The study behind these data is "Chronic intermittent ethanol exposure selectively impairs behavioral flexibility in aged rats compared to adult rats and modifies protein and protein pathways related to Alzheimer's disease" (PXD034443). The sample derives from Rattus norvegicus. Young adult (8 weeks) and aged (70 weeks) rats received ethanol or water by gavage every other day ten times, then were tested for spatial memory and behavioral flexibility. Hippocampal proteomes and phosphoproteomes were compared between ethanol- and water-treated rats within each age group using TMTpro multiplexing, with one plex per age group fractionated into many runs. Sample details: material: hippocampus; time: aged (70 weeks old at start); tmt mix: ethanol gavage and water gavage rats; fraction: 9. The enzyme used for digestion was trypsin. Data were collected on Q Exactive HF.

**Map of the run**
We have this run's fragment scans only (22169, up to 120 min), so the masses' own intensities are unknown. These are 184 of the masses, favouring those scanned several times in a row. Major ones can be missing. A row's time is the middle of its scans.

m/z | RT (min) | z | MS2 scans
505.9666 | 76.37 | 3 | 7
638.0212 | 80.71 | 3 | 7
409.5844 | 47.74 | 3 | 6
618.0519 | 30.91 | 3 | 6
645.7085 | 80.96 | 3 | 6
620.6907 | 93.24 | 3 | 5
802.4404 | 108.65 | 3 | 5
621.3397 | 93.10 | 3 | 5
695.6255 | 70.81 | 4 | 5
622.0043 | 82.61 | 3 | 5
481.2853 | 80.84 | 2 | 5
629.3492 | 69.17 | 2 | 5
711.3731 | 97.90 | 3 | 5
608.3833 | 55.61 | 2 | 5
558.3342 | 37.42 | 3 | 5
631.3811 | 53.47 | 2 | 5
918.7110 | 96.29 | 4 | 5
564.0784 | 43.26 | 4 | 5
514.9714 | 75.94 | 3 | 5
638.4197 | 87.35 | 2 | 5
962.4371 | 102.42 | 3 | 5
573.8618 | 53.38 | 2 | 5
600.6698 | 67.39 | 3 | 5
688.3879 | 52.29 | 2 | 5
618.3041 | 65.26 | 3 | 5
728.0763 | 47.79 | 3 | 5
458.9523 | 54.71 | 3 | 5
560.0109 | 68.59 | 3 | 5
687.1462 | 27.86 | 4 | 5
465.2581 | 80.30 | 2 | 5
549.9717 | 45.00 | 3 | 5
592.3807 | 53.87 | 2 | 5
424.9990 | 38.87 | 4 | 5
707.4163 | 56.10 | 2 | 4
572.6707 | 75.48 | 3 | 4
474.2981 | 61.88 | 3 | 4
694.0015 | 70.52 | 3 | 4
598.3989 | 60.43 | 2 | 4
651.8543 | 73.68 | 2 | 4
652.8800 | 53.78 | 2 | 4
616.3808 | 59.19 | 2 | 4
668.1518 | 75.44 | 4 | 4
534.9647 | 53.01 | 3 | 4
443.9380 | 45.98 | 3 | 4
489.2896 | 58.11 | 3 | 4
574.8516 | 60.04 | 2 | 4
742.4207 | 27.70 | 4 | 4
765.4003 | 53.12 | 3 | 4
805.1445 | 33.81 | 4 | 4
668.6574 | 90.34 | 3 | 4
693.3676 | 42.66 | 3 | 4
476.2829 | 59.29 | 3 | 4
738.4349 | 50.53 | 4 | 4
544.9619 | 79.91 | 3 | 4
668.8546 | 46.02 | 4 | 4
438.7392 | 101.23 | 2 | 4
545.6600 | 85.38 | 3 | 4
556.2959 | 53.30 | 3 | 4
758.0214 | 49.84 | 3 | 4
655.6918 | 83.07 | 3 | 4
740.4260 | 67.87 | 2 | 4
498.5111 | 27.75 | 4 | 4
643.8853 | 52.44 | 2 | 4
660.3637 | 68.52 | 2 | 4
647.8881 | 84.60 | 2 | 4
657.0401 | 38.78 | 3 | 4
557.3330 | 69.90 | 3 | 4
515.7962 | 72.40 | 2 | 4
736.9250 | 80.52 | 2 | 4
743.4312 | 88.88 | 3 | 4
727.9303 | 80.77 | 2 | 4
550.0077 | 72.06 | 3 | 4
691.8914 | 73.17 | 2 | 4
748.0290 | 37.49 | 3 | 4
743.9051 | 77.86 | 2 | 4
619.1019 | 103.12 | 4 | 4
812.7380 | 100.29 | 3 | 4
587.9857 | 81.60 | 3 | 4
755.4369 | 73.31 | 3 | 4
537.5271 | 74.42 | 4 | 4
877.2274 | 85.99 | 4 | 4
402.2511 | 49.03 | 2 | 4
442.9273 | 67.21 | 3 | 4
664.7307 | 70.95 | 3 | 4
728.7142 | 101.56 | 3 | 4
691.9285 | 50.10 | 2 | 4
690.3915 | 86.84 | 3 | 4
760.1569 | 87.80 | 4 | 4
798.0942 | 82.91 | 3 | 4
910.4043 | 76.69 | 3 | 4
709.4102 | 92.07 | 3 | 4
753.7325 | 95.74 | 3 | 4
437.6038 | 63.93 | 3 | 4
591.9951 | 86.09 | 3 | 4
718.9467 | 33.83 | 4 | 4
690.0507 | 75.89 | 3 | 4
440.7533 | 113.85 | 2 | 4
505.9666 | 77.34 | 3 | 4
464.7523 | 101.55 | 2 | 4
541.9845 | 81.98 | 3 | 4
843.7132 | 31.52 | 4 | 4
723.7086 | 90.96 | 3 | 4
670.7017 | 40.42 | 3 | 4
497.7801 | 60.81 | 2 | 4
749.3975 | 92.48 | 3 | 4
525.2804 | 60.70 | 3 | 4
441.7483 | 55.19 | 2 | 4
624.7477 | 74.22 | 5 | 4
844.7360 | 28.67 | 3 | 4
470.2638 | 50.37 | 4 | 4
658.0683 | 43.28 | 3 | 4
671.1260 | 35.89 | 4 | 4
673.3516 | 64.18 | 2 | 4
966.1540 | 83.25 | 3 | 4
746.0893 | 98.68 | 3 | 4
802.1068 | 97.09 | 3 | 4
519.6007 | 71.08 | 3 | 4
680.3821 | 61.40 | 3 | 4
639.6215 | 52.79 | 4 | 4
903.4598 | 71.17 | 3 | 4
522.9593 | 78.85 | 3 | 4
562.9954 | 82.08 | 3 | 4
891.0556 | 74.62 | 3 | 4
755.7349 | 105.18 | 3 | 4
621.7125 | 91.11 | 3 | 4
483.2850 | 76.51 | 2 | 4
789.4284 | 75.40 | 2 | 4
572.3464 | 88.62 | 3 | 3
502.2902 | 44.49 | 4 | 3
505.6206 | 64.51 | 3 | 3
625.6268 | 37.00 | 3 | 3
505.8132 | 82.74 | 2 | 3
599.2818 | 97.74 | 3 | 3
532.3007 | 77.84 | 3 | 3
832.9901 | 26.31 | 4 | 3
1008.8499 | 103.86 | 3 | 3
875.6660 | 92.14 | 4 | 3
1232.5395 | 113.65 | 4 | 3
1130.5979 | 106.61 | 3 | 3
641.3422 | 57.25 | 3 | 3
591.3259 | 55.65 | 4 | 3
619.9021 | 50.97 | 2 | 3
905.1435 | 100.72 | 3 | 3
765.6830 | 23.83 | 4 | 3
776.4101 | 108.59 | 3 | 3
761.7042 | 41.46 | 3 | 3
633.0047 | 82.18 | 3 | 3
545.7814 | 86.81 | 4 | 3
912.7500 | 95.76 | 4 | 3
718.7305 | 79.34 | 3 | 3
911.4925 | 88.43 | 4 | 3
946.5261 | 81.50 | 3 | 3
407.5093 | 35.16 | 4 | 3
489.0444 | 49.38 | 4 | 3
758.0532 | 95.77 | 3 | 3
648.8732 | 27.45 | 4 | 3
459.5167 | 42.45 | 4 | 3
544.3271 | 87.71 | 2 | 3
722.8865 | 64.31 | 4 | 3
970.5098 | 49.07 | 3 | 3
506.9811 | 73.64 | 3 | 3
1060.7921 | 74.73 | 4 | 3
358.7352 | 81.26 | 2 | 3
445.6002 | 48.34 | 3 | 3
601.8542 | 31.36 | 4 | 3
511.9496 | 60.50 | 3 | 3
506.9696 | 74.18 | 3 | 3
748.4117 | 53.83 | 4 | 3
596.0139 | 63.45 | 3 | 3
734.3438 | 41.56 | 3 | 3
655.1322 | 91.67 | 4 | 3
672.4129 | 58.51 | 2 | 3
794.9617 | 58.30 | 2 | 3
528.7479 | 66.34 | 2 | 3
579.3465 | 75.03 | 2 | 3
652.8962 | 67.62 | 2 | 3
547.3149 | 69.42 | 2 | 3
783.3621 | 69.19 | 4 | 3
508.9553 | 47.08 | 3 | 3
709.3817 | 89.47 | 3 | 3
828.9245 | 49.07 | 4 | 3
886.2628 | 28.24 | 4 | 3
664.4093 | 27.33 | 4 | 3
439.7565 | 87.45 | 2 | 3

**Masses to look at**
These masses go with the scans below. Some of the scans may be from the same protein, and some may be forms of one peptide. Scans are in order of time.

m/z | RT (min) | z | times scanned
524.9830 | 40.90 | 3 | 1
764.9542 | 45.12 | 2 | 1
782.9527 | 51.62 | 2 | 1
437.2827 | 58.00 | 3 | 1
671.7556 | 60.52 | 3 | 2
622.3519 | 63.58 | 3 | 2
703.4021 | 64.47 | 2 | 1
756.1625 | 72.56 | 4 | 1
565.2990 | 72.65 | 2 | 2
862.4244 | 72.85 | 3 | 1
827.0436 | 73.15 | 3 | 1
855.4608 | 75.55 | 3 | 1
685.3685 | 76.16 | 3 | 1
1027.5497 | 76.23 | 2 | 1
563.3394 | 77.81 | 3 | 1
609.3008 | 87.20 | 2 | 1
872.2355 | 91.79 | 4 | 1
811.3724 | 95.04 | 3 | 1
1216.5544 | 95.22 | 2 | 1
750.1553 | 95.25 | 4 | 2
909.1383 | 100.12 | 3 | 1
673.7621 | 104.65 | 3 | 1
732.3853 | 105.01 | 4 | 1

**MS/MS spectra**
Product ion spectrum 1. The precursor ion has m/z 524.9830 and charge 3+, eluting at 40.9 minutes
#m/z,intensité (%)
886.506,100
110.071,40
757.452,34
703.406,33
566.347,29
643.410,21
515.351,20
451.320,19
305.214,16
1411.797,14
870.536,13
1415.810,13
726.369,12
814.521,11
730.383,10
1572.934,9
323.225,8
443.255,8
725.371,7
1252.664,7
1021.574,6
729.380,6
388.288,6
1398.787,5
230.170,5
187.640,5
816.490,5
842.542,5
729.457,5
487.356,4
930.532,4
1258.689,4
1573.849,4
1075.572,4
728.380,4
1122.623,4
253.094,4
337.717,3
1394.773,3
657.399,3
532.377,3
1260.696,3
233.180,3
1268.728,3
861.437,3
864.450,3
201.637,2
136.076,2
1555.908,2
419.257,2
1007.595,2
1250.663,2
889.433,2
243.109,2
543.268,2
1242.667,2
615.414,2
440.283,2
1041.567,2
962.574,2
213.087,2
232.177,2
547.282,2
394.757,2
Suggested sequence: (tmtpro)-PLQNLHDK(tmtpro)
Probability correct: 0.99
Runners-up: none found
Marked peaks: y1 +K(tmtpro) at 451.320 | y2 +D at 566.347 | y3 +H at 703.406 | y4 +L at 816.490 | y5 +N at 930.532 | b2 +(tmtpro)-PL at 515.351 | b3 +Q at 643.410 | b4 +N at 757.452 | b5 +L at 870.536 | b6 +H at 1007.595 | b7 +D at 1122.623 | y6-NH3 at 1041.567 | a2 at 487.356 | a3 at 615.414 | a4 at 729.457 | a5 at 842.542 | precursor at 1572.934 | internal-QN at 243.109 | internal-HD at 253.094 | immonium H at 110.071 | cleaved tag at 305.214

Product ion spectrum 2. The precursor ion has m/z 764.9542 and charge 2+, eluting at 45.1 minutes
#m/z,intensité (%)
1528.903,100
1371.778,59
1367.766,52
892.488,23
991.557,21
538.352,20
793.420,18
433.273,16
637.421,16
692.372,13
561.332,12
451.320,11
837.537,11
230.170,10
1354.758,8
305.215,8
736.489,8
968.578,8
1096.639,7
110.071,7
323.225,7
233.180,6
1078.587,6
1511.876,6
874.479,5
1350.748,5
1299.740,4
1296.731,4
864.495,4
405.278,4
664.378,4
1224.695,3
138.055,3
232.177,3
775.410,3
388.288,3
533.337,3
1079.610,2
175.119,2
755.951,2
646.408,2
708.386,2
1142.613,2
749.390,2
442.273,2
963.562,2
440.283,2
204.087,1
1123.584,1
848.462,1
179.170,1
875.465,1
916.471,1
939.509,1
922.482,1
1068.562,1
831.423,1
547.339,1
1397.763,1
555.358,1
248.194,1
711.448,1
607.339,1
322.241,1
Suggested sequence: (tmtpro)-QQMTVVSK(tmtpro)
Probability correct: 0.99
Runners-up: none found
Marked peaks: y1 +K(tmtpro) at 451.320 | y2 +S at 538.352 | y3 +V at 637.421 | y4 +V at 736.489 | y5 +T at 837.537 | y6 +M at 968.578 | y7 +Q at 1096.639 | b1 +(tmtpro)-Q at 433.273 | b2 +Q at 561.332 | b3 +M at 692.372 | b4 +T at 793.420 | b5 +V at 892.488 | b6 +V at 991.557 | b7 +S at 1078.587 | y7-NH3 at 1079.610 | b4-H2O at 775.410 | b5-H2O at 874.479 | b5-NH3 at 875.465 | a1 at 405.278 | a2 at 533.337 | a3 at 664.378 | a5 at 864.495 | a6 at 963.562 | precursor-H2O 2+ at 755.951 | precursor at 1528.903 | cleaved tag at 305.215

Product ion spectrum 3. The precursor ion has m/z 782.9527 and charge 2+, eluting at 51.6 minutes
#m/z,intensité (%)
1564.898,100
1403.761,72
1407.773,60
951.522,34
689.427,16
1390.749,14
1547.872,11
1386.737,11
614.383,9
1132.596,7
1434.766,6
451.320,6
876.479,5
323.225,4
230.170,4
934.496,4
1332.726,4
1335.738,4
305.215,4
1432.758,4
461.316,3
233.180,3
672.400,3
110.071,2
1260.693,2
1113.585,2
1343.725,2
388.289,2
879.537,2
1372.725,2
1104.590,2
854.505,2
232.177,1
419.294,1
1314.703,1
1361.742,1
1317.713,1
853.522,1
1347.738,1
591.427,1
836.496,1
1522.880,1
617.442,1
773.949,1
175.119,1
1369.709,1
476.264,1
Suggested sequence: (tmtpro)-RLDFDYK(tmtpro)
Probability correct: 0.99
Runners-up: none found
Marked peaks: y1 +K(tmtpro) at 451.320 | y2 +Y at 614.383 | y4 +FD at 876.479 | y6 +LD at 1104.590 | b1 +(tmtpro)-R at 461.316 | b3 +LD at 689.427 | b4 +F at 836.496 | b5 +D at 951.522 | b5 2+ at 476.264 | b3-NH3 at 672.400 | b5-NH3 at 934.496 | precursor-H2O 2+ at 773.949 | precursor at 1564.898 | cleaved tag at 305.215

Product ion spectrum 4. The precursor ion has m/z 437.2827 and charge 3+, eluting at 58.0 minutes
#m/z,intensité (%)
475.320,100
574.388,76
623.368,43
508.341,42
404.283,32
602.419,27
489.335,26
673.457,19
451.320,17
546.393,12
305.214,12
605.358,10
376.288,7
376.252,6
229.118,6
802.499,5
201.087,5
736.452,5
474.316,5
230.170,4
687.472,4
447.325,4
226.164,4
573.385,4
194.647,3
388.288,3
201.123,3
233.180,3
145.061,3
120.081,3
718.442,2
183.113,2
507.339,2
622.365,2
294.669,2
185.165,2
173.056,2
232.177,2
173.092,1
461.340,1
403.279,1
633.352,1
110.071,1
Suggested sequence: (tmtpro)-VAVLDGK(tmtpro)
Probability correct: 0.99
Runners-up: none found
Marked peaks: y1 +K(tmtpro) at 451.320 | y1 2+ at 226.164 | y2 +G at 508.341 | y3 +D at 623.368 | y4 +L at 736.452 | b1 +(tmtpro)-V at 404.283 | b2 +A at 475.320 | b3 +V at 574.388 | b4 +L at 687.472 | b5 +D at 802.499 | y3-H2O at 605.358 | y4-H2O at 718.442 | a1 at 376.288 | a2 at 447.325 | a3 at 546.393 | internal-DG-CO at 145.061 | internal-DG at 173.056 | internal-LD-CO at 201.123 | internal-LD at 229.118 | cleaved tag at 305.214

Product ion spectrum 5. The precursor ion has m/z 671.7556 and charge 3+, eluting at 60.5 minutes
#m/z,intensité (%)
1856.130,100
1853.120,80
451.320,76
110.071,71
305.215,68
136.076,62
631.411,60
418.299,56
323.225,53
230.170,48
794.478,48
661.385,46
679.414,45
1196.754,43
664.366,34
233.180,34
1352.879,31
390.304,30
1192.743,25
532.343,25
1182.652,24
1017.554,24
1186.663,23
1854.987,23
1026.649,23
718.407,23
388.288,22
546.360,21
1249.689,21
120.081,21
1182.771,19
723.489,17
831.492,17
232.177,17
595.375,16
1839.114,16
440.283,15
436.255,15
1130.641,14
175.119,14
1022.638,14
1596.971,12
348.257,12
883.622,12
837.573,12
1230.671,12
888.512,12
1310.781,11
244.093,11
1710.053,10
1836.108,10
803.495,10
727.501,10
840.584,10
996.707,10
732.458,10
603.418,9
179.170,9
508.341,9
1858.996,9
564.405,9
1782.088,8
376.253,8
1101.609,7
Suggested sequence: (tmtpro)-IQDGLGELK(tmtpro)K(tmtpro)
Probability correct: 0.99
Runners-up: none found
Marked peaks: y1 +K(tmtpro) at 451.320 | y2 +K(tmtpro) at 883.622 | y3 +L at 996.707 | y5 +GE at 1182.771 | y7 +GL at 1352.879 | b1 +(tmtpro)-I at 418.299 | b2 +Q at 546.360 | b3 +D at 661.385 | b4 +G at 718.407 | b5 +L at 831.492 | b6 +G at 888.512 | b7 +E at 1017.554 | b8 +L at 1130.641 | a1 at 390.304 | a5 at 803.495 | internal-GELK(tmtpro) at 732.458 | cleaved tag at 305.215

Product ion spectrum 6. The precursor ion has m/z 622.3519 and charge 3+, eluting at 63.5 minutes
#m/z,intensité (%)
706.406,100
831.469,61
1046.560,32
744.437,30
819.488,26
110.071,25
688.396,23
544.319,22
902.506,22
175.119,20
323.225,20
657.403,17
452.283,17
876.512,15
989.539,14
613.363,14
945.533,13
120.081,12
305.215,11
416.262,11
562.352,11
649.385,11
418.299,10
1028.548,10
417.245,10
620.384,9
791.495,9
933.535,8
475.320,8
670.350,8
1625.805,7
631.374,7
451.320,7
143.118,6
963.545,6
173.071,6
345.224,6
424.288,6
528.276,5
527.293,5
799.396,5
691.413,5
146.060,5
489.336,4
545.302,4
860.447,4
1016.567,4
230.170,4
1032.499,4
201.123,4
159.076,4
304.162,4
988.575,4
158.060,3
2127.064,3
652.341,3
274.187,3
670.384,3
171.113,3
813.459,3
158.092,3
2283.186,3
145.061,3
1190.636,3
Suggested sequence: (tmtpro)-LGSSGLGSASSIQAAVR
Probability correct: 0.99
Runners-up: none found
Marked peaks: y1 +R at 175.119 | y2 +V at 274.187 | y3 +A at 345.224 | y4 +A at 416.262 | y5 +Q at 544.319 | y6 +I at 657.403 | y7 +S at 744.437 | y8 +S at 831.469 | y9 +A at 902.506 | y10 +S at 989.539 | y11 +G at 1046.560 | b1 +(tmtpro)-L at 418.299 | b2 +G at 475.320 | b3 +S at 562.352 | b4 +S at 649.385 | b5 +G at 706.406 | b6 +L at 819.488 | b7 +G at 876.512 | b8 +S at 963.545 | y1-NH3 at 158.092 | y5-NH3 at 527.293 | y8-H2O at 813.459 | y11-H2O at 1028.548 | b4-H2O at 631.374 | b5-H2O at 688.396 | b8-H2O at 945.533 | b9-H2O at 1016.567 | b11-H2O at 1190.636 | a6 at 791.495 | internal-GL-CO at 143.118 | internal-GS at 145.061 | internal-SA at 159.076 | internal-GL at 171.113 | internal-SI at 201.123 | cleaved tag at 305.215

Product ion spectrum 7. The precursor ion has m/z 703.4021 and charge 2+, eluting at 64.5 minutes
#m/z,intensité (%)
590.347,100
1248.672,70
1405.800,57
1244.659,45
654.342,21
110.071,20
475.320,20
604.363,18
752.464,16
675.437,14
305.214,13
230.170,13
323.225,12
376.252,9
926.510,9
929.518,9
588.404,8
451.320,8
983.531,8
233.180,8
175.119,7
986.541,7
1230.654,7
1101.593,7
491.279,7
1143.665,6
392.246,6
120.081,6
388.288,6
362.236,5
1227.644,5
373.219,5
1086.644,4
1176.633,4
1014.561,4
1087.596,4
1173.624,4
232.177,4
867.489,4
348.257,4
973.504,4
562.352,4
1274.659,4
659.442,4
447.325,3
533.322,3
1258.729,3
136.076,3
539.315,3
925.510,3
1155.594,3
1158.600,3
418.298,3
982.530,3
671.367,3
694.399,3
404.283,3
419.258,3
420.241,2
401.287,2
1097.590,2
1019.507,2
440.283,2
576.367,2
Suggested sequence: (tmtpro)-SFDK(tmtpro)GPF
Probability correct: 0.60
Runners-up: none found
Marked peaks: y4 at 752.464 | y5 +D at 867.489 | y6 +F at 1014.561 | b1 +(tmtpro)-S at 392.246 | b2 +F at 539.315 | b3 +D at 654.342 | b4 +K(tmtpro) at 1086.644 | b5 +G at 1143.665 | precursor-H2O 2+ at 694.399 | precursor at 1405.800 | immonium F at 120.081 | cleaved tag at 305.214

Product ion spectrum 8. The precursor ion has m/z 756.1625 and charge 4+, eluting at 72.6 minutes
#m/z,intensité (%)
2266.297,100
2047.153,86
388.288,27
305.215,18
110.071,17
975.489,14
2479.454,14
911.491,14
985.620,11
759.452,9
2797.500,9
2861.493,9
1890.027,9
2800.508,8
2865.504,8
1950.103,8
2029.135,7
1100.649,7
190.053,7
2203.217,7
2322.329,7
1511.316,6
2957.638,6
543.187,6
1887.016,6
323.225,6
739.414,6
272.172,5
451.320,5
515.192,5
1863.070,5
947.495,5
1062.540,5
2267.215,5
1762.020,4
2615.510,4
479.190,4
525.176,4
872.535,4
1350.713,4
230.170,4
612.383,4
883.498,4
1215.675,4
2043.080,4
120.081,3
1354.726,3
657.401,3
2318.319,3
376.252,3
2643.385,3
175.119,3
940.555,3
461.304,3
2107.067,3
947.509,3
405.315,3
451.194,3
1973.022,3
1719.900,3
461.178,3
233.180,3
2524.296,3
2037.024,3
Suggested sequence: (ac)-M(ox)ESHK(tmtpro)PSTNK(tmtpro)DDLIFNIIPR
Probability correct: 0.99
Runners-up: none found
Marked peaks: y1 +R at 175.119 | y2 +P at 272.172 | y5 +NII at 612.383 | y6 +F at 759.452 | y7 +I at 872.535 | y8 +L at 985.620 | y9 +D at 1100.649 | y10 +D at 1215.675 | y12 +NK(tmtpro) at 1762.020 | y13 +T at 1863.070 | y14 +S at 1950.103 | y15 +P at 2047.153 | y16 +K(tmtpro) at 2479.454 | b1 +(ac)-M(ox) at 190.053 | b4 +ESH at 543.187 | b5 +K(tmtpro) at 975.489 | b12 at 2037.024 | b16 at 2524.296 | y15-H2O at 2029.135 | b4-CH4SO at 479.190 | b4-H2O at 525.176 | b5-CH4SO at 911.491 | b12-CH4SO at 1973.022 | a4 at 515.192 | a5 at 947.495 | precursor 2+ at 1511.316 | internal-SHK(tmtpro) at 657.401 | internal-PSTNK(tmtpro)D at 947.509 | immonium H at 110.071 | immonium F at 120.081 | cleaved tag at 305.215

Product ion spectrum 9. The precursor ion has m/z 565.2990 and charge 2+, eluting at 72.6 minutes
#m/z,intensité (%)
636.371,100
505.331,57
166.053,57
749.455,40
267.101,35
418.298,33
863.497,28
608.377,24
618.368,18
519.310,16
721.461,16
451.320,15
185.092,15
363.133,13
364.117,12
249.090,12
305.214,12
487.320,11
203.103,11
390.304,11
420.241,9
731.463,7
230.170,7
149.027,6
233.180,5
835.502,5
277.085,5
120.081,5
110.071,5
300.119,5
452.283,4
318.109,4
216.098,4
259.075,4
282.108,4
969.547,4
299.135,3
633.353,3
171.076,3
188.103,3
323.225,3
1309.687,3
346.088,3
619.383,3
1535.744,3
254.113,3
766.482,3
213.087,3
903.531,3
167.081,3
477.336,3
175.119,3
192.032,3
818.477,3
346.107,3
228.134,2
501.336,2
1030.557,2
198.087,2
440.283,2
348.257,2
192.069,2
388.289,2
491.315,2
Suggested sequence: (tmtpro)-LSMINTM(ox)
Probability correct: 0.99
Runners-up: none found
Marked peaks: y1 +M(ox) at 166.053 | y2 +T at 267.101 | b1 +(tmtpro)-L at 418.298 | b2 +S at 505.331 | b3 +M at 636.371 | b4 +I at 749.455 | b5 +N at 863.497 | y2-CH4SO at 203.103 | y2-H2O at 249.090 | y3-H2O at 363.133 | y3-NH3 at 364.117 | b2-H2O at 487.320 | a1 at 390.304 | a2 at 477.336 | a3 at 608.377 | a4 at 721.461 | a5 at 835.502 | internal-NT-CO at 188.103 | internal-NT-H2O at 198.087 | internal-NT at 216.098 | internal-IN at 228.134 | cleaved tag at 305.214

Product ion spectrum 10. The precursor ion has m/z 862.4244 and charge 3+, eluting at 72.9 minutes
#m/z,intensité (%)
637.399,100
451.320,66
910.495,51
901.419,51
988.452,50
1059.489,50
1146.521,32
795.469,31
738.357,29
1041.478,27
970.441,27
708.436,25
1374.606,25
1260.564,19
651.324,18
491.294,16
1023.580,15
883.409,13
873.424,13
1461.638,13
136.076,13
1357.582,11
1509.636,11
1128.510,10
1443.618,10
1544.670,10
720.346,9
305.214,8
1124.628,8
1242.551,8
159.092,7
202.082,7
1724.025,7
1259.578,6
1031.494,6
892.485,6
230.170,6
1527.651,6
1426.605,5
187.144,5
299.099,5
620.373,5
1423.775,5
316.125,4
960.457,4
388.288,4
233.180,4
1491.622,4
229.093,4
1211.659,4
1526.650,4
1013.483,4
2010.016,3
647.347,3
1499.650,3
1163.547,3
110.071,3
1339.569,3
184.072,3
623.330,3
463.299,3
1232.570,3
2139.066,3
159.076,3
Suggested sequence: (tmtpro)-WC(cam)SYSASNNSTIDSAWK(tmtpro)
Probability correct: 0.99
Runners-up: none found
Marked peaks: y1 +K(tmtpro) at 451.320 | y2 +W at 637.399 | y3 +A at 708.436 | y4 +S at 795.469 | y5 +D at 910.495 | y6 +I at 1023.580 | y7 +T at 1124.628 | y8 +S at 1211.659 | b1 +(tmtpro)-W at 491.294 | b2 +C(cam) at 651.324 | b3 +S at 738.357 | b4 +Y at 901.419 | b5 +S at 988.452 | b6 +A at 1059.489 | b7 +S at 1146.521 | b8 +N at 1260.564 | b9 +N at 1374.606 | b10 +S at 1461.638 | y2-NH3 at 620.373 | y5-H2O at 892.485 | b3-H2O at 720.346 | b4-H2O at 883.409 | b5-H2O at 970.441 | b6-H2O at 1041.478 | b7-H2O at 1128.510 | b8-H2O at 1242.551 | b9-NH3 at 1357.582 | b10-H2O at 1443.618 | b11-H2O at 1544.670 | a1 at 463.299 | a2 at 623.330 | a4 at 873.424 | a5 at 960.457 | a6 at 1031.494 | a8 at 1232.570 | internal-SA at 159.076 | internal-SN-H2O at 184.072 | internal-SN at 202.082 | internal-NN at 229.093 | internal-SNN at 316.125 | immonium Y at 136.076 | immonium W at 159.092 | cleaved tag at 305.214

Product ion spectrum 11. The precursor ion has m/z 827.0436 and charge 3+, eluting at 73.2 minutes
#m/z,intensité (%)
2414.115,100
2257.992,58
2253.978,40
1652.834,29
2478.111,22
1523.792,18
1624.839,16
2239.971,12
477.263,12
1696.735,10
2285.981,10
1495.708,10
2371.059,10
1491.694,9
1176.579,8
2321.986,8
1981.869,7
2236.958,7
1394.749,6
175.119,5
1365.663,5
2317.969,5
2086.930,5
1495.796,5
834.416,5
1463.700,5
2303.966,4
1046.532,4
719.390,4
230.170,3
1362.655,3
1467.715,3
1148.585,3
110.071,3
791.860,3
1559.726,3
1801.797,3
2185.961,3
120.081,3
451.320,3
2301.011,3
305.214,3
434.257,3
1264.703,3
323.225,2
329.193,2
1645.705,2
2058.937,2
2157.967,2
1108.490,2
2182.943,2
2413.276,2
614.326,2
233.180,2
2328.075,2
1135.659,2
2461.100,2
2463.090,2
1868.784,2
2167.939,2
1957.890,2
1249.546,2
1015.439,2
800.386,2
Suggested sequence: (tmtpro)-ELGDDC(cam)NFGPALGEVGEAM(ox)R plus a sodium ion in place of a proton (+21.982 Da), site not determined
Probability correct: 0.40
Runners-up: none found
Marked peaks: y1 +R at 175.119 | y15 at 1645.705 | b1 +(tmtpro)-E at 434.257 | b4 +LGD at 719.390 | b5 +D at 834.416 | b7 +C(cam)N at 1108.490 | b14 at 1801.797 | b16 +VG at 1957.890 | b17 +E at 2086.930 | b18 +A at 2157.967 | y3-CH4SO at 329.193 | y6-CH4SO at 614.326 | y16-CH4SO at 1696.735 | y18-CH4SO at 1868.784 | y19-CH4SO at 1981.869 | a17 at 2058.937 | immonium F at 120.081 | cleaved tag at 305.214

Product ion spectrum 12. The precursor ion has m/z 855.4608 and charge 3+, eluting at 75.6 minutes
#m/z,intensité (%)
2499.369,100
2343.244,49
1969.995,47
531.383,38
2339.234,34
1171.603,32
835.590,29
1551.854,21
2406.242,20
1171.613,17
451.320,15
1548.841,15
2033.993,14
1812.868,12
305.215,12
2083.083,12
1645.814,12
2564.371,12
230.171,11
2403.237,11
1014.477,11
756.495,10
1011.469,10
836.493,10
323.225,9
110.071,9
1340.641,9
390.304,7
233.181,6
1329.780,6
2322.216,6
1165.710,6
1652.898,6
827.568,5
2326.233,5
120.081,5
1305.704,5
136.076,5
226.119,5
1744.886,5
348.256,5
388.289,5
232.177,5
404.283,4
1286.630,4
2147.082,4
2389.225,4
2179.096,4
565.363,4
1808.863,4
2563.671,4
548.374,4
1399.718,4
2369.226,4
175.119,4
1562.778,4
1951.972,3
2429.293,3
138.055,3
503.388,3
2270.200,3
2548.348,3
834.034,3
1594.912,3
Suggested sequence: (tmtpro)-LLPQVM(ox)YLDGYDRDNK(tmtpro)
Probability correct: 0.99
Runners-up: none found
Marked peaks: y1 +K(tmtpro) at 451.320 | y2 +N at 565.363 | y4 +RD at 836.493 | y7 +GYD at 1171.603 | y8 +D at 1286.630 | y9 +L at 1399.718 | y10 +Y at 1562.778 | y14 at 2033.993 | y15 +L at 2147.082 | b2 +(tmtpro)-LL at 531.383 | b4 +PQ at 756.495 | y11-CH4SO at 1645.814 | y12-CH4SO at 1744.886 | y14-CH4SO at 1969.995 | y15-CH4SO at 2083.083 | b9-CH4SO at 1329.780 | a1 at 390.304 | a2 at 503.388 | precursor at 2564.371 | immonium Y at 136.076 | cleaved tag at 305.215

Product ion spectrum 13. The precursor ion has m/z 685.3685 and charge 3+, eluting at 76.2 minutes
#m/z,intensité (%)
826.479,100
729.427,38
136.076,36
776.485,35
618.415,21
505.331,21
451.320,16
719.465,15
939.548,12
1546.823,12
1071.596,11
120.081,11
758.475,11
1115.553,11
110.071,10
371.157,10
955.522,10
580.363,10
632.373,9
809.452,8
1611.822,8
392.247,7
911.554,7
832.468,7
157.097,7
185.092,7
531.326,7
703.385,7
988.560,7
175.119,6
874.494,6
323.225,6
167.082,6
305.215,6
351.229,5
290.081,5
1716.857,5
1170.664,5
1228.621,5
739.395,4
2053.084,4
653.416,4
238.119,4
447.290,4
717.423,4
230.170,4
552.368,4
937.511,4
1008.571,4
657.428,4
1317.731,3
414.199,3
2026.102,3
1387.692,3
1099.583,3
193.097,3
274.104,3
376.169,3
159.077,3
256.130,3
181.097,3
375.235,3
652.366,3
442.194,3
Suggested sequence: (tmtpro)-SLLTGYC(cam)EPPTGVSLR
Probability correct: 0.99
Runners-up: none found
Marked peaks: y1 +R at 175.119 | y3 +SL at 375.235 | y5 +GV at 531.326 | y6 +T at 632.373 | y7 +P at 729.427 | y8 +P at 826.479 | y9 +E at 955.522 | y10 +C(cam) at 1115.553 | b1 +(tmtpro)-S at 392.247 | b2 +L at 505.331 | b3 +L at 618.415 | b4 +T at 719.465 | b5 +G at 776.485 | b6 +Y at 939.548 | b7 +C(cam) at 1099.583 | b8 +E at 1228.621 | y8-NH3 at 809.452 | y9-H2O at 937.511 | b5-H2O at 758.475 | a6 at 911.554 | internal-GV at 157.097 | internal-TG at 159.077 | internal-PTG-H2O at 238.119 | internal-PTG at 256.130 | internal-C(cam)E at 290.081 | immonium Y at 136.076 | cleaved tag at 305.215

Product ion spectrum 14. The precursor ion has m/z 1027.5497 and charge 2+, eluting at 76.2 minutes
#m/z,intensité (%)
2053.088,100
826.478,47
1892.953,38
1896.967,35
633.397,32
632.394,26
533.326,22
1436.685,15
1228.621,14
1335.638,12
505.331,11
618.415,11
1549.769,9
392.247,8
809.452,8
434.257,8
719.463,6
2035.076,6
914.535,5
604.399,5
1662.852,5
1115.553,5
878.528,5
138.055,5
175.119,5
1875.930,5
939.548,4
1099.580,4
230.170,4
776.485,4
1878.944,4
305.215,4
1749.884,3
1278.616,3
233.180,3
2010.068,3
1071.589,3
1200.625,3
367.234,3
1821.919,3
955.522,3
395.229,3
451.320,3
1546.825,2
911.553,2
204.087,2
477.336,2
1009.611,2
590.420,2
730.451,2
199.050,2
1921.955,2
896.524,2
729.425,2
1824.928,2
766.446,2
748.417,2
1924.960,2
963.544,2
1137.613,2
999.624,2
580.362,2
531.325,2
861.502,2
Same neutral mass as scan 13, at another charge and at about the same time. The peaks in common include scan 13's b7, b8, y1, y5, y7, y8, y9 and y10.
Suggested sequence: (tmtpro)-SLLTGYC(cam)EPPTGVSLR
Probability correct: 0.99
Runners-up: none found
Marked peaks: y1 +R at 175.119 | y5 at 531.325 | y7 +PT at 729.425 | y8 +P at 826.478 | y9 +E at 955.522 | y10 +C(cam) at 1115.553 | y11 +Y at 1278.616 | y12 +G at 1335.638 | y13 +T at 1436.685 | y14 +L at 1549.769 | y15 +L at 1662.852 | b1 +(tmtpro)-S at 392.247 | b2 +L at 505.331 | b3 +L at 618.415 | b4 +T at 719.463 | b5 +G at 776.485 | b6 +Y at 939.548 | b7 +C(cam) at 1099.580 | b8 +E at 1228.621 | y8-NH3 at 809.452 | a2 at 477.336 | a3 at 590.420 | a6 at 911.553 | a7 at 1071.589 | a8 at 1200.625 | cleaved tag at 305.215

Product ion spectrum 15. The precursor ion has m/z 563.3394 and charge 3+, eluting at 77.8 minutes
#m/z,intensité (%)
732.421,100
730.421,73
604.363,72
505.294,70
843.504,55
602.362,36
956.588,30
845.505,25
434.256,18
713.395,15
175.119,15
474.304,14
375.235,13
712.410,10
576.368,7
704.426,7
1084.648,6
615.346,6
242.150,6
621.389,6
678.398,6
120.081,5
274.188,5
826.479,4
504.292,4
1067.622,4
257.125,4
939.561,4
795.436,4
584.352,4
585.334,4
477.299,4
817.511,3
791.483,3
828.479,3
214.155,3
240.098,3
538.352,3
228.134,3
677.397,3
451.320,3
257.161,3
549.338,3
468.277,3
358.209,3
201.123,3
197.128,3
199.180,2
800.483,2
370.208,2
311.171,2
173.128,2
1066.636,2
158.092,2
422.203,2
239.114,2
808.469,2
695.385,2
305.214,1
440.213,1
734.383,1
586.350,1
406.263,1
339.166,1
Suggested sequence: (tmtpro)-Q(deam)AVQILQQVTVR
Probability correct: 0.99
Runners-up: none found
Marked peaks: y1 +R at 175.119 | y2 +V at 274.188 | y3 +T at 375.235 | y4 +V at 474.304 | y5 +Q at 602.362 | y6 +Q at 730.421 | y7 +L at 843.504 | y8 +I at 956.588 | y9 +Q at 1084.648 | b1 +(tmtpro)-Q(deam) at 434.256 | b2 +A at 505.294 | b3 +V at 604.363 | b4 +Q at 732.421 | b5 +I at 845.505 | y1-NH3 at 158.092 | y2-NH3 at 257.161 | y3-NH3 at 358.209 | y5-H2O at 584.352 | y5-NH3 at 585.334 | y6-H2O at 712.410 | y6-NH3 at 713.395 | y7-NH3 at 826.479 | y8-NH3 at 939.561 | y9-H2O at 1066.636 | y9-NH3 at 1067.622 | b3-H2O at 586.350 | b5-NH3 at 828.479 | a1 at 406.263 | a2 at 477.299 | a3 at 576.368 | a4 at 704.426 | a5 at 817.511 | internal-VT-CO at 173.128 | internal-VT at 201.123 | internal-QI-CO at 214.155 | internal-VQ at 228.134 | internal-QI at 242.150 | internal-QQ at 257.125 | internal-LQQ at 370.208 | cleaved tag at 305.214

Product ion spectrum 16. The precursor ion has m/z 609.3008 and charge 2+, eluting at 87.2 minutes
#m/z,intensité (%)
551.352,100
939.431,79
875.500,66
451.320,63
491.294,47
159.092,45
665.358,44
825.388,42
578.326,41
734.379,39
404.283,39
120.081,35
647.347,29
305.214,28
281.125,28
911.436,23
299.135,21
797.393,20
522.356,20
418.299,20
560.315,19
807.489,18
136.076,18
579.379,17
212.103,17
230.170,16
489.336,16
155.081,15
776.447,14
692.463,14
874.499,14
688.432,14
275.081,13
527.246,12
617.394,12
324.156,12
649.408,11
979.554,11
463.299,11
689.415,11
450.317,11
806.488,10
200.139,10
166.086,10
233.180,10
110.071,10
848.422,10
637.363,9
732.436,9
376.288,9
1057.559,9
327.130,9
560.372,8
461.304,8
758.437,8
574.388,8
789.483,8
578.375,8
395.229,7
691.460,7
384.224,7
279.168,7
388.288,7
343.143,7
Suggested sequence: (tmtpro)-WSSC(cam)NIF
Probability correct: 0.98
Runners-up: none found
Marked peaks: y1 +F at 166.086 | y2 +I at 279.168 | b1 +(tmtpro)-W at 491.294 | b2 +S at 578.326 | b3 +S at 665.358 | b4 +C(cam) at 825.388 | b5 +N at 939.431 | b2-H2O at 560.315 | b3-H2O at 647.347 | a1 at 463.299 | a3 at 637.363 | a4 at 797.393 | a5 at 911.436 | immonium F at 120.081 | immonium W at 159.092 | cleaved tag at 305.214

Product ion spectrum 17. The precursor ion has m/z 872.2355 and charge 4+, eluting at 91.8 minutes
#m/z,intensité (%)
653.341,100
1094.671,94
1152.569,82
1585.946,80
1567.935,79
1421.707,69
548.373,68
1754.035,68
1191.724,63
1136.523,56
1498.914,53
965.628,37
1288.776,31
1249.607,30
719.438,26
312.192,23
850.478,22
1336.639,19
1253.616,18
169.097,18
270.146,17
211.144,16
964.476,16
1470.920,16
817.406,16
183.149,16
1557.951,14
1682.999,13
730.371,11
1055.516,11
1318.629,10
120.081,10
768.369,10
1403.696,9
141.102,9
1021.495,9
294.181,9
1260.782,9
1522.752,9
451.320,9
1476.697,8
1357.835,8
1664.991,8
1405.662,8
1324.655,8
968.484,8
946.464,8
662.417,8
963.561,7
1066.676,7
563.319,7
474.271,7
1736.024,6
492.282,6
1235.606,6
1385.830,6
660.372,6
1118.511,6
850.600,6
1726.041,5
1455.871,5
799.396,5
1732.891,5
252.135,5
Suggested sequence: (tmtpro)-IK(tmtpro)DEPPPLSPAPLTPATPSSLDPFFSR
Probability correct: 0.99
Runners-up: none found
Marked peaks: y5 at 653.341 | y6 +D at 768.369 | y8 +SL at 968.484 | y9 +S at 1055.516 | y10 +P at 1152.569 | y11 +T at 1253.616 | y12 +A at 1324.655 | y13 +P at 1421.707 | y14 +T at 1522.752 | y16 +PL at 1732.891 | b2 +(tmtpro)-IK(tmtpro) at 850.600 | b3 +D at 965.628 | b4 +E at 1094.671 | b5 +P at 1191.724 | b6 +P at 1288.776 | b7 +P at 1385.830 | b8 +L at 1498.914 | b9 +S at 1585.946 | b10 +P at 1682.999 | b11 +A at 1754.035 | y11-H2O at 1235.606 | y13-H2O at 1403.696 | b9-H2O at 1567.935 | b10-H2O at 1664.991 | b11-H2O at 1736.024 | a4 at 1066.676 | a6 at 1260.782 | a7 at 1357.835 | a8 at 1470.920 | a9 at 1557.951 | a11 at 1726.041 | internal-PA-CO at 141.102 | internal-PA at 169.097 | internal-PL-CO at 183.149 | internal-PL at 211.144 | internal-TPA-H2O at 252.135 | internal-TPA at 270.146 | internal-PLT-H2O at 294.181 | internal-PLT at 312.192 | internal-PPPLS at 492.282 | internal-PPLSPA at 563.319 | immonium F at 120.081

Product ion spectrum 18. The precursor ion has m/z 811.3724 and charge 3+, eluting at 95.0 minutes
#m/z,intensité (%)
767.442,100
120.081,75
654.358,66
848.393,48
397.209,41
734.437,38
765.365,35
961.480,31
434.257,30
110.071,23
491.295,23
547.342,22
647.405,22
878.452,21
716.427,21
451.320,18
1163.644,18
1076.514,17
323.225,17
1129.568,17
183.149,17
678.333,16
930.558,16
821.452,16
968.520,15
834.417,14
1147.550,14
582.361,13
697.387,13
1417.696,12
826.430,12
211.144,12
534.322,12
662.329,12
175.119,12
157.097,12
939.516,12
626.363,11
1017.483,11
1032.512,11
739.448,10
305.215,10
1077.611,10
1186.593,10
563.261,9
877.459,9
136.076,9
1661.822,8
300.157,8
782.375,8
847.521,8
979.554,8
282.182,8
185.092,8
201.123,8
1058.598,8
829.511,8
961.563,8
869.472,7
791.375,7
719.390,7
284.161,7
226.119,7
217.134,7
Suggested sequence: (tmtpro)-ELGDDC(triox)NFGPALGEVGEAMR
Probability correct: 0.85
Runners-up: none found
Marked peaks: y1 +R at 175.119 | y5 at 563.261 | y6 +V at 662.329 | y7 +E at 791.375 | y8 +G at 848.393 | y9 +L at 961.480 | y10 +A at 1032.512 | y11 +P at 1129.568 | y12 +G at 1186.593 | b1 +(tmtpro)-E at 434.257 | b2 +L at 547.342 | b4 +GD at 719.390 | b5 +D at 834.417 | internal-GPA at 226.119 | internal-PAL at 282.182 | internal-LGE at 300.157 | immonium F at 120.081 | cleaved tag at 305.215

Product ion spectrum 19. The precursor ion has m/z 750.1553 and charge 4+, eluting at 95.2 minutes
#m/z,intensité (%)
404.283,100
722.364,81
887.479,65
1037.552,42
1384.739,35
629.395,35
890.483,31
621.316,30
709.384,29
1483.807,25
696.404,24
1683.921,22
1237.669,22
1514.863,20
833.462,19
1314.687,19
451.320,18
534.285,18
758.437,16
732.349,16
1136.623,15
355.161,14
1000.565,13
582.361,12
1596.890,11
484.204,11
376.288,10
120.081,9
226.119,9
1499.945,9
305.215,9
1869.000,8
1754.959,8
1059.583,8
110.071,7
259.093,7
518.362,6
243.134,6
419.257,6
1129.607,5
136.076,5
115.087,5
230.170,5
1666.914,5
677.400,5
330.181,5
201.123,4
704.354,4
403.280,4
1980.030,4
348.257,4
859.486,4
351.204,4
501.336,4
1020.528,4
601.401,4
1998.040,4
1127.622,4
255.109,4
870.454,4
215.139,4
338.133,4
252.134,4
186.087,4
Suggested sequence: (tmtpro)-VPQEELENASLVFTVFGHNMK(tmtpro)
Probability correct: 0.99
Runners-up: none found
Marked peaks: y1 +K(tmtpro) at 451.320 | y2 +M at 582.361 | y3 +N at 696.404 | y4 +H at 833.462 | y5 +G at 890.483 | y6 +F at 1037.552 | y7 +V at 1136.623 | y8 +T at 1237.669 | y9 +F at 1384.739 | y10 +V at 1483.807 | y11 +L at 1596.890 | y12 +S at 1683.921 | y13 +A at 1754.959 | y14 +N at 1869.000 | y15 +E at 1998.040 | b1 +(tmtpro)-V at 404.283 | b2 +P at 501.336 | b3 +Q at 629.395 | b4 +E at 758.437 | b5 +E at 887.479 | b6 +L at 1000.565 | b7 +E at 1129.607 | b9 +NA at 1314.687 | y6-NH3 at 1020.528 | y15-H2O at 1980.030 | b5-NH3 at 870.454 | a1 at 376.288 | a3 at 601.401 | a5 at 859.486 | internal-NA at 186.087 | internal-SL at 201.123 | internal-EL-CO at 215.139 | internal-PQ at 226.119 | internal-EL at 243.134 | internal-EE at 259.093 | internal-PQE at 355.161 | internal-PQEE at 484.204 | immonium H at 110.071 | immonium F at 120.081 | cleaved tag at 305.215

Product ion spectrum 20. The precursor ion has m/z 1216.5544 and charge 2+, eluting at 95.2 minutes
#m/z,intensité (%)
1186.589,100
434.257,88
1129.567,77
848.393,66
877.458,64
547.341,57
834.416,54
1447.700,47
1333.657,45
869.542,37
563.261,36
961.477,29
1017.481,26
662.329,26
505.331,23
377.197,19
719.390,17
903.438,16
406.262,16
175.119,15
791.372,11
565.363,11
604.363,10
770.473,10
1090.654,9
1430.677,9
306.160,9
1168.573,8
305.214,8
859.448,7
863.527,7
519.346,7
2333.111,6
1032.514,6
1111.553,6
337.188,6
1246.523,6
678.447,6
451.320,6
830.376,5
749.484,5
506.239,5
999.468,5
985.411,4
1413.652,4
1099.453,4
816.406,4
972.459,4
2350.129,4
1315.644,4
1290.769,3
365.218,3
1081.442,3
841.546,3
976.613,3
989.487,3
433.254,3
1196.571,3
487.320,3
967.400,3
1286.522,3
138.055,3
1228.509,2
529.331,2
The same neutral mass as scan 18, at another charge and at about the same time. Recurring here: that scan's y5, y6, y7, y8, y9, y10, y11 and y12.
Suggested sequence: (tmtpro)-ELGDDC(triox)NFGPALGEVGEAMR
Probability correct: 0.90
Runners-up: none found
Marked peaks: y1 +R at 175.119 | y2 +M at 306.160 | y3 +A at 377.197 | y4 +E at 506.239 | y5 +G at 563.261 | y6 +V at 662.329 | y7 +E at 791.372 | y8 +G at 848.393 | y9 +L at 961.477 | y10 +A at 1032.514 | y11 +P at 1129.567 | y12 +G at 1186.589 | y13 +F at 1333.657 | y14 +N at 1447.700 | b1 +(tmtpro)-E at 434.257 | b2 +L at 547.341 | b3 +G at 604.363 | b4 +D at 719.390 | b5 +D at 834.416 | b6 +C(triox) at 985.411 | b7 +N at 1099.453 | b8 +F at 1246.523 | y8-H2O at 830.376 | y11-H2O at 1111.553 | y12-H2O at 1168.573 | y13-H2O at 1315.644 | y14-NH3 at 1430.677 | b2-H2O at 529.331 | b5-H2O at 816.406 | b6-H2O at 967.400 | b7-H2O at 1081.442 | b8-H2O at 1228.509 | b9-NH3 at 1286.522 | a1 at 406.262 | a2 at 519.346 | cleaved tag at 305.214

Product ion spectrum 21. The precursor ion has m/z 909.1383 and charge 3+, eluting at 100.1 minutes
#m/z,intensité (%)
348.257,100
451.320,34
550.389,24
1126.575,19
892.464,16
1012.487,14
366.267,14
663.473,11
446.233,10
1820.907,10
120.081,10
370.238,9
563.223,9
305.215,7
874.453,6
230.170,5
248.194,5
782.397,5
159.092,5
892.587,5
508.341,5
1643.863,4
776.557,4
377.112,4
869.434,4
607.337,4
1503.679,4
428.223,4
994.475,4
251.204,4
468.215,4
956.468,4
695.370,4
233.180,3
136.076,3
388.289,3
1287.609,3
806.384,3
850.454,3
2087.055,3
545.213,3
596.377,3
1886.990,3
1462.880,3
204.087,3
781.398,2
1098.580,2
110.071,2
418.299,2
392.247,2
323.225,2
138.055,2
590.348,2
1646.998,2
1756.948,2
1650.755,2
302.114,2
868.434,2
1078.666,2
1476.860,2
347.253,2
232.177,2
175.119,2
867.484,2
Suggested sequence: (tmtpro)-SSQSSSSGIC(cam)TDFWDLLVK(tmtpro)
Probability correct: 0.99
Runners-up: none found
Marked peaks: y1 +K(tmtpro) at 451.320 | y2 +V at 550.389 | y3 +L at 663.473 | y4 +L at 776.557 | b1 +(tmtpro)-S at 392.247 | b3 +SQ at 607.337 | b5 +SS at 781.398 | b6 +S at 868.434 | b8 +SG at 1012.487 | b8-H2O at 994.475 | internal-C(cam)TD at 377.112 | immonium F at 120.081 | immonium W at 159.092 | cleaved tag at 305.215

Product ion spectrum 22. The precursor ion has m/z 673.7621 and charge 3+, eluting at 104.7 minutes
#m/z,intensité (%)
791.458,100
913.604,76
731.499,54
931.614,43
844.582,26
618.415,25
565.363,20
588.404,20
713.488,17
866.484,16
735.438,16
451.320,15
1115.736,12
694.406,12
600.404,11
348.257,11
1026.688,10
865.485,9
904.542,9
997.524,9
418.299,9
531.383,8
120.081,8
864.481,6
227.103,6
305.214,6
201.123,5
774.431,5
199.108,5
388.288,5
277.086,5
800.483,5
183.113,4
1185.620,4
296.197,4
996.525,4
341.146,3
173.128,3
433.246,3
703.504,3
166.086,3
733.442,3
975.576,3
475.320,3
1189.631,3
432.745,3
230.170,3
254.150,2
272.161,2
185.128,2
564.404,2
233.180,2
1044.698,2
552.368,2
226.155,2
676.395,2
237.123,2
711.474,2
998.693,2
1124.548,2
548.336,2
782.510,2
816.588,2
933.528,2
Suggested sequence: (tmtpro)-LLSLISIALPENK(tmtpro)
Probability correct: 0.99
Runners-up: none found
Marked peaks: y1 +K(tmtpro) at 451.320 | y2 +N at 565.363 | y3 +E at 694.406 | y4 +P at 791.458 | y5 +L at 904.542 | y6 +A at 975.576 | b1 +(tmtpro)-L at 418.299 | b2 +L at 531.383 | b3 +S at 618.415 | b4 +L at 731.499 | b5 +I at 844.582 | b6 +S at 931.614 | b7 +I at 1044.698 | b8 +A at 1115.736 | y2-NH3 at 548.336 | y3-H2O at 676.395 | y4-NH3 at 774.431 | b3-H2O at 600.404 | b4-H2O at 713.488 | b6-H2O at 913.604 | b7-H2O at 1026.688 | a4 at 703.504 | a5 at 816.588 | internal-LS-CO at 173.128 | internal-LS-H2O at 183.113 | internal-IA at 185.128 | internal-PE-CO at 199.108 | internal-LS at 201.123 | internal-PE at 227.103 | internal-SIA-H2O at 254.150 | internal-SIA at 272.161 | internal-PEN at 341.146 | cleaved tag at 305.214

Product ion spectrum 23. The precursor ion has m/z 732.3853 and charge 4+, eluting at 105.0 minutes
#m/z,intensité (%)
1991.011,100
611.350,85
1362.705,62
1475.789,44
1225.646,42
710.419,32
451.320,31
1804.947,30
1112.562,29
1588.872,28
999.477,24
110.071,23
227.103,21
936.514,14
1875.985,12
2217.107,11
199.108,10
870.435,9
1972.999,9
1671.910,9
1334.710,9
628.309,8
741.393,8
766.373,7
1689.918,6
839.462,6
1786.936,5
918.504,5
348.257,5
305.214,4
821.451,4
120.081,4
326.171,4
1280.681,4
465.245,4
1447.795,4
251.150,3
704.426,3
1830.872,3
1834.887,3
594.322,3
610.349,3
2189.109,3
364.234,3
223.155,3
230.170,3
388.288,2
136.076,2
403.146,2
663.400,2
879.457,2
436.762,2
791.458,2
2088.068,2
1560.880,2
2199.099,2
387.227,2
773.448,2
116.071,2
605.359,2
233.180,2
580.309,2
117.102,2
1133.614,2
Suggested sequence: (tmtpro)-C(cam)YLEELLHILTDADPEVC(cam)K(tmtpro)
Probability correct: 0.99
Runners-up: none found
Marked peaks: y1 +K(tmtpro) at 451.320 | y2 +C(cam) at 611.350 | y3 +V at 710.419 | y4 +E at 839.462 | y5 +P at 936.514 | b1 +(tmtpro)-C(cam) at 465.245 | b2 +Y at 628.309 | b3 +L at 741.393 | b4 +E at 870.435 | b5 +E at 999.477 | b6 +L at 1112.562 | b7 +L at 1225.646 | b8 +H at 1362.705 | b9 +I at 1475.789 | b10 +L at 1588.872 | b11 +T at 1689.918 | b12 +D at 1804.947 | b13 +A at 1875.985 | b14 +D at 1991.011 | b15 +P at 2088.068 | b16 +E at 2217.107 | y2-NH3 at 594.322 | y4-H2O at 821.451 | y5-H2O at 918.504 | b11-H2O at 1671.910 | b12-H2O at 1786.936 | b14-H2O at 1972.999 | b16-H2O at 2199.099 | a8 at 1334.710 | a9 at 1447.795 | a10 at 1560.880 | a16 at 2189.109 | internal-PE-CO at 199.108 | internal-LH-CO at 223.155 | internal-PE at 227.103 | internal-LH at 251.150 | internal-PEV at 326.171 | internal-LLH at 364.234 | internal-TDAD at 403.146 | immonium H at 110.071 | immonium Y at 136.076 | cleaved tag at 305.214

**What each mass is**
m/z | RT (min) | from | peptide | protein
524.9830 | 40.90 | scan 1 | (tmtpro)-PLQNLHDK(tmtpro) | Sh3gl2
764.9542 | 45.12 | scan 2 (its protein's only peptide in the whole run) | (tmtpro)-QQMTVVSK(tmtpro) | Amt (rests on one peptide)
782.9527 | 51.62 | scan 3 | (tmtpro)-RLDFDYK(tmtpro) | Sh3gl2 (or a close relative)
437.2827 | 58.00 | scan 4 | (tmtpro)-VAVLDGK(tmtpro) | Wdr82
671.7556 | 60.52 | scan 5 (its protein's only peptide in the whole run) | (tmtpro)-IQDGLGELK(tmtpro)K(tmtpro) | Cul1 (rests on one peptide)
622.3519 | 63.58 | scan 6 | (tmtpro)-LGSSGLGSASSIQAAVR | Huwe1
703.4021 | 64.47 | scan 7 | (tmtpro)-SFDK(tmtpro)GPF (uncertain) | Wdr82, if the peptide is right
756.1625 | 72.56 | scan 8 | (ac)-M(ox)ESHK(tmtpro)PSTNK(tmtpro)DDLIFNIIPR | Tmem126a
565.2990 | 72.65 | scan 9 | (tmtpro)-LSMINTM(ox) | Sh3gl2
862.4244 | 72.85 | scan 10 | (tmtpro)-WC(cam)SYSASNNSTIDSAWK(tmtpro) | Huwe1
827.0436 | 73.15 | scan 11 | (tmtpro)-ELGDDC(cam)NFGPALGEVGEAM(ox)R with a sodium ion in place of a proton (+21.982 Da) (unlocalised) (only a guess) | Sh3gl2, if the peptide is right
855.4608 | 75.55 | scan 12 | (tmtpro)-LLPQVM(ox)YLDGYDRDNK(tmtpro) | Anp32a
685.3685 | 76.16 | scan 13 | (tmtpro)-SLLTGYC(cam)EPPTGVSLR | Cyc1
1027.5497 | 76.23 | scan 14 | (tmtpro)-SLLTGYC(cam)EPPTGVSLR | Cyc1
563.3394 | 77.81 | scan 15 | (tmtpro)-Q(deam)AVQILQQVTVR | Sh3gl2
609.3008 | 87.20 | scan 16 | (tmtpro)-WSSC(cam)NIF | Ahcy
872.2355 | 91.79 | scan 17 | (tmtpro)-IK(tmtpro)DEPPPLSPAPLTPATPSSLDPFFSR | Huwe1
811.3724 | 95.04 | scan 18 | (tmtpro)-ELGDDC(triox)NFGPALGEVGEAMR | Sh3gl2
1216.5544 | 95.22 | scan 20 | (tmtpro)-ELGDDC(triox)NFGPALGEVGEAMR | Sh3gl2
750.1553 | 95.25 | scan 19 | (tmtpro)-VPQEELENASLVFTVFGHNMK(tmtpro) | Syt17
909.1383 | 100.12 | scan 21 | (tmtpro)-SSQSSSSGIC(cam)TDFWDLLVK(tmtpro) | Huwe1
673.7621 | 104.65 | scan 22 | (tmtpro)-LLSLISIALPENK(tmtpro) | Huwe1
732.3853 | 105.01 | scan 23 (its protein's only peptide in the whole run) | (tmtpro)-C(cam)YLEELLHILTDADPEVC(cam)K(tmtpro) | Nckipsd (rests on one peptide)

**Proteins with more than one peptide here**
- Scans 1, 3, 9, 15, 18 and 20: 5 peptides of Endophilin-A1 (Sh3gl2, O35179). These scans cover residues 68-74, 103-122, 142-149, 165-171 and 228-239 of its 352 residues. 1 of the peptides could also come from a close relative. Scan 11 may belong here too.
- Scans 6, 10, 17, 21 and 22: 5 peptides of E3 ubiquitin-protein ligase HUWE1 (Huwe1, P51593). These scans cover residues 1703-1719, 3454-3472, 3534-3546, 3828-3844 and 3991-4017 of its 4454 residues.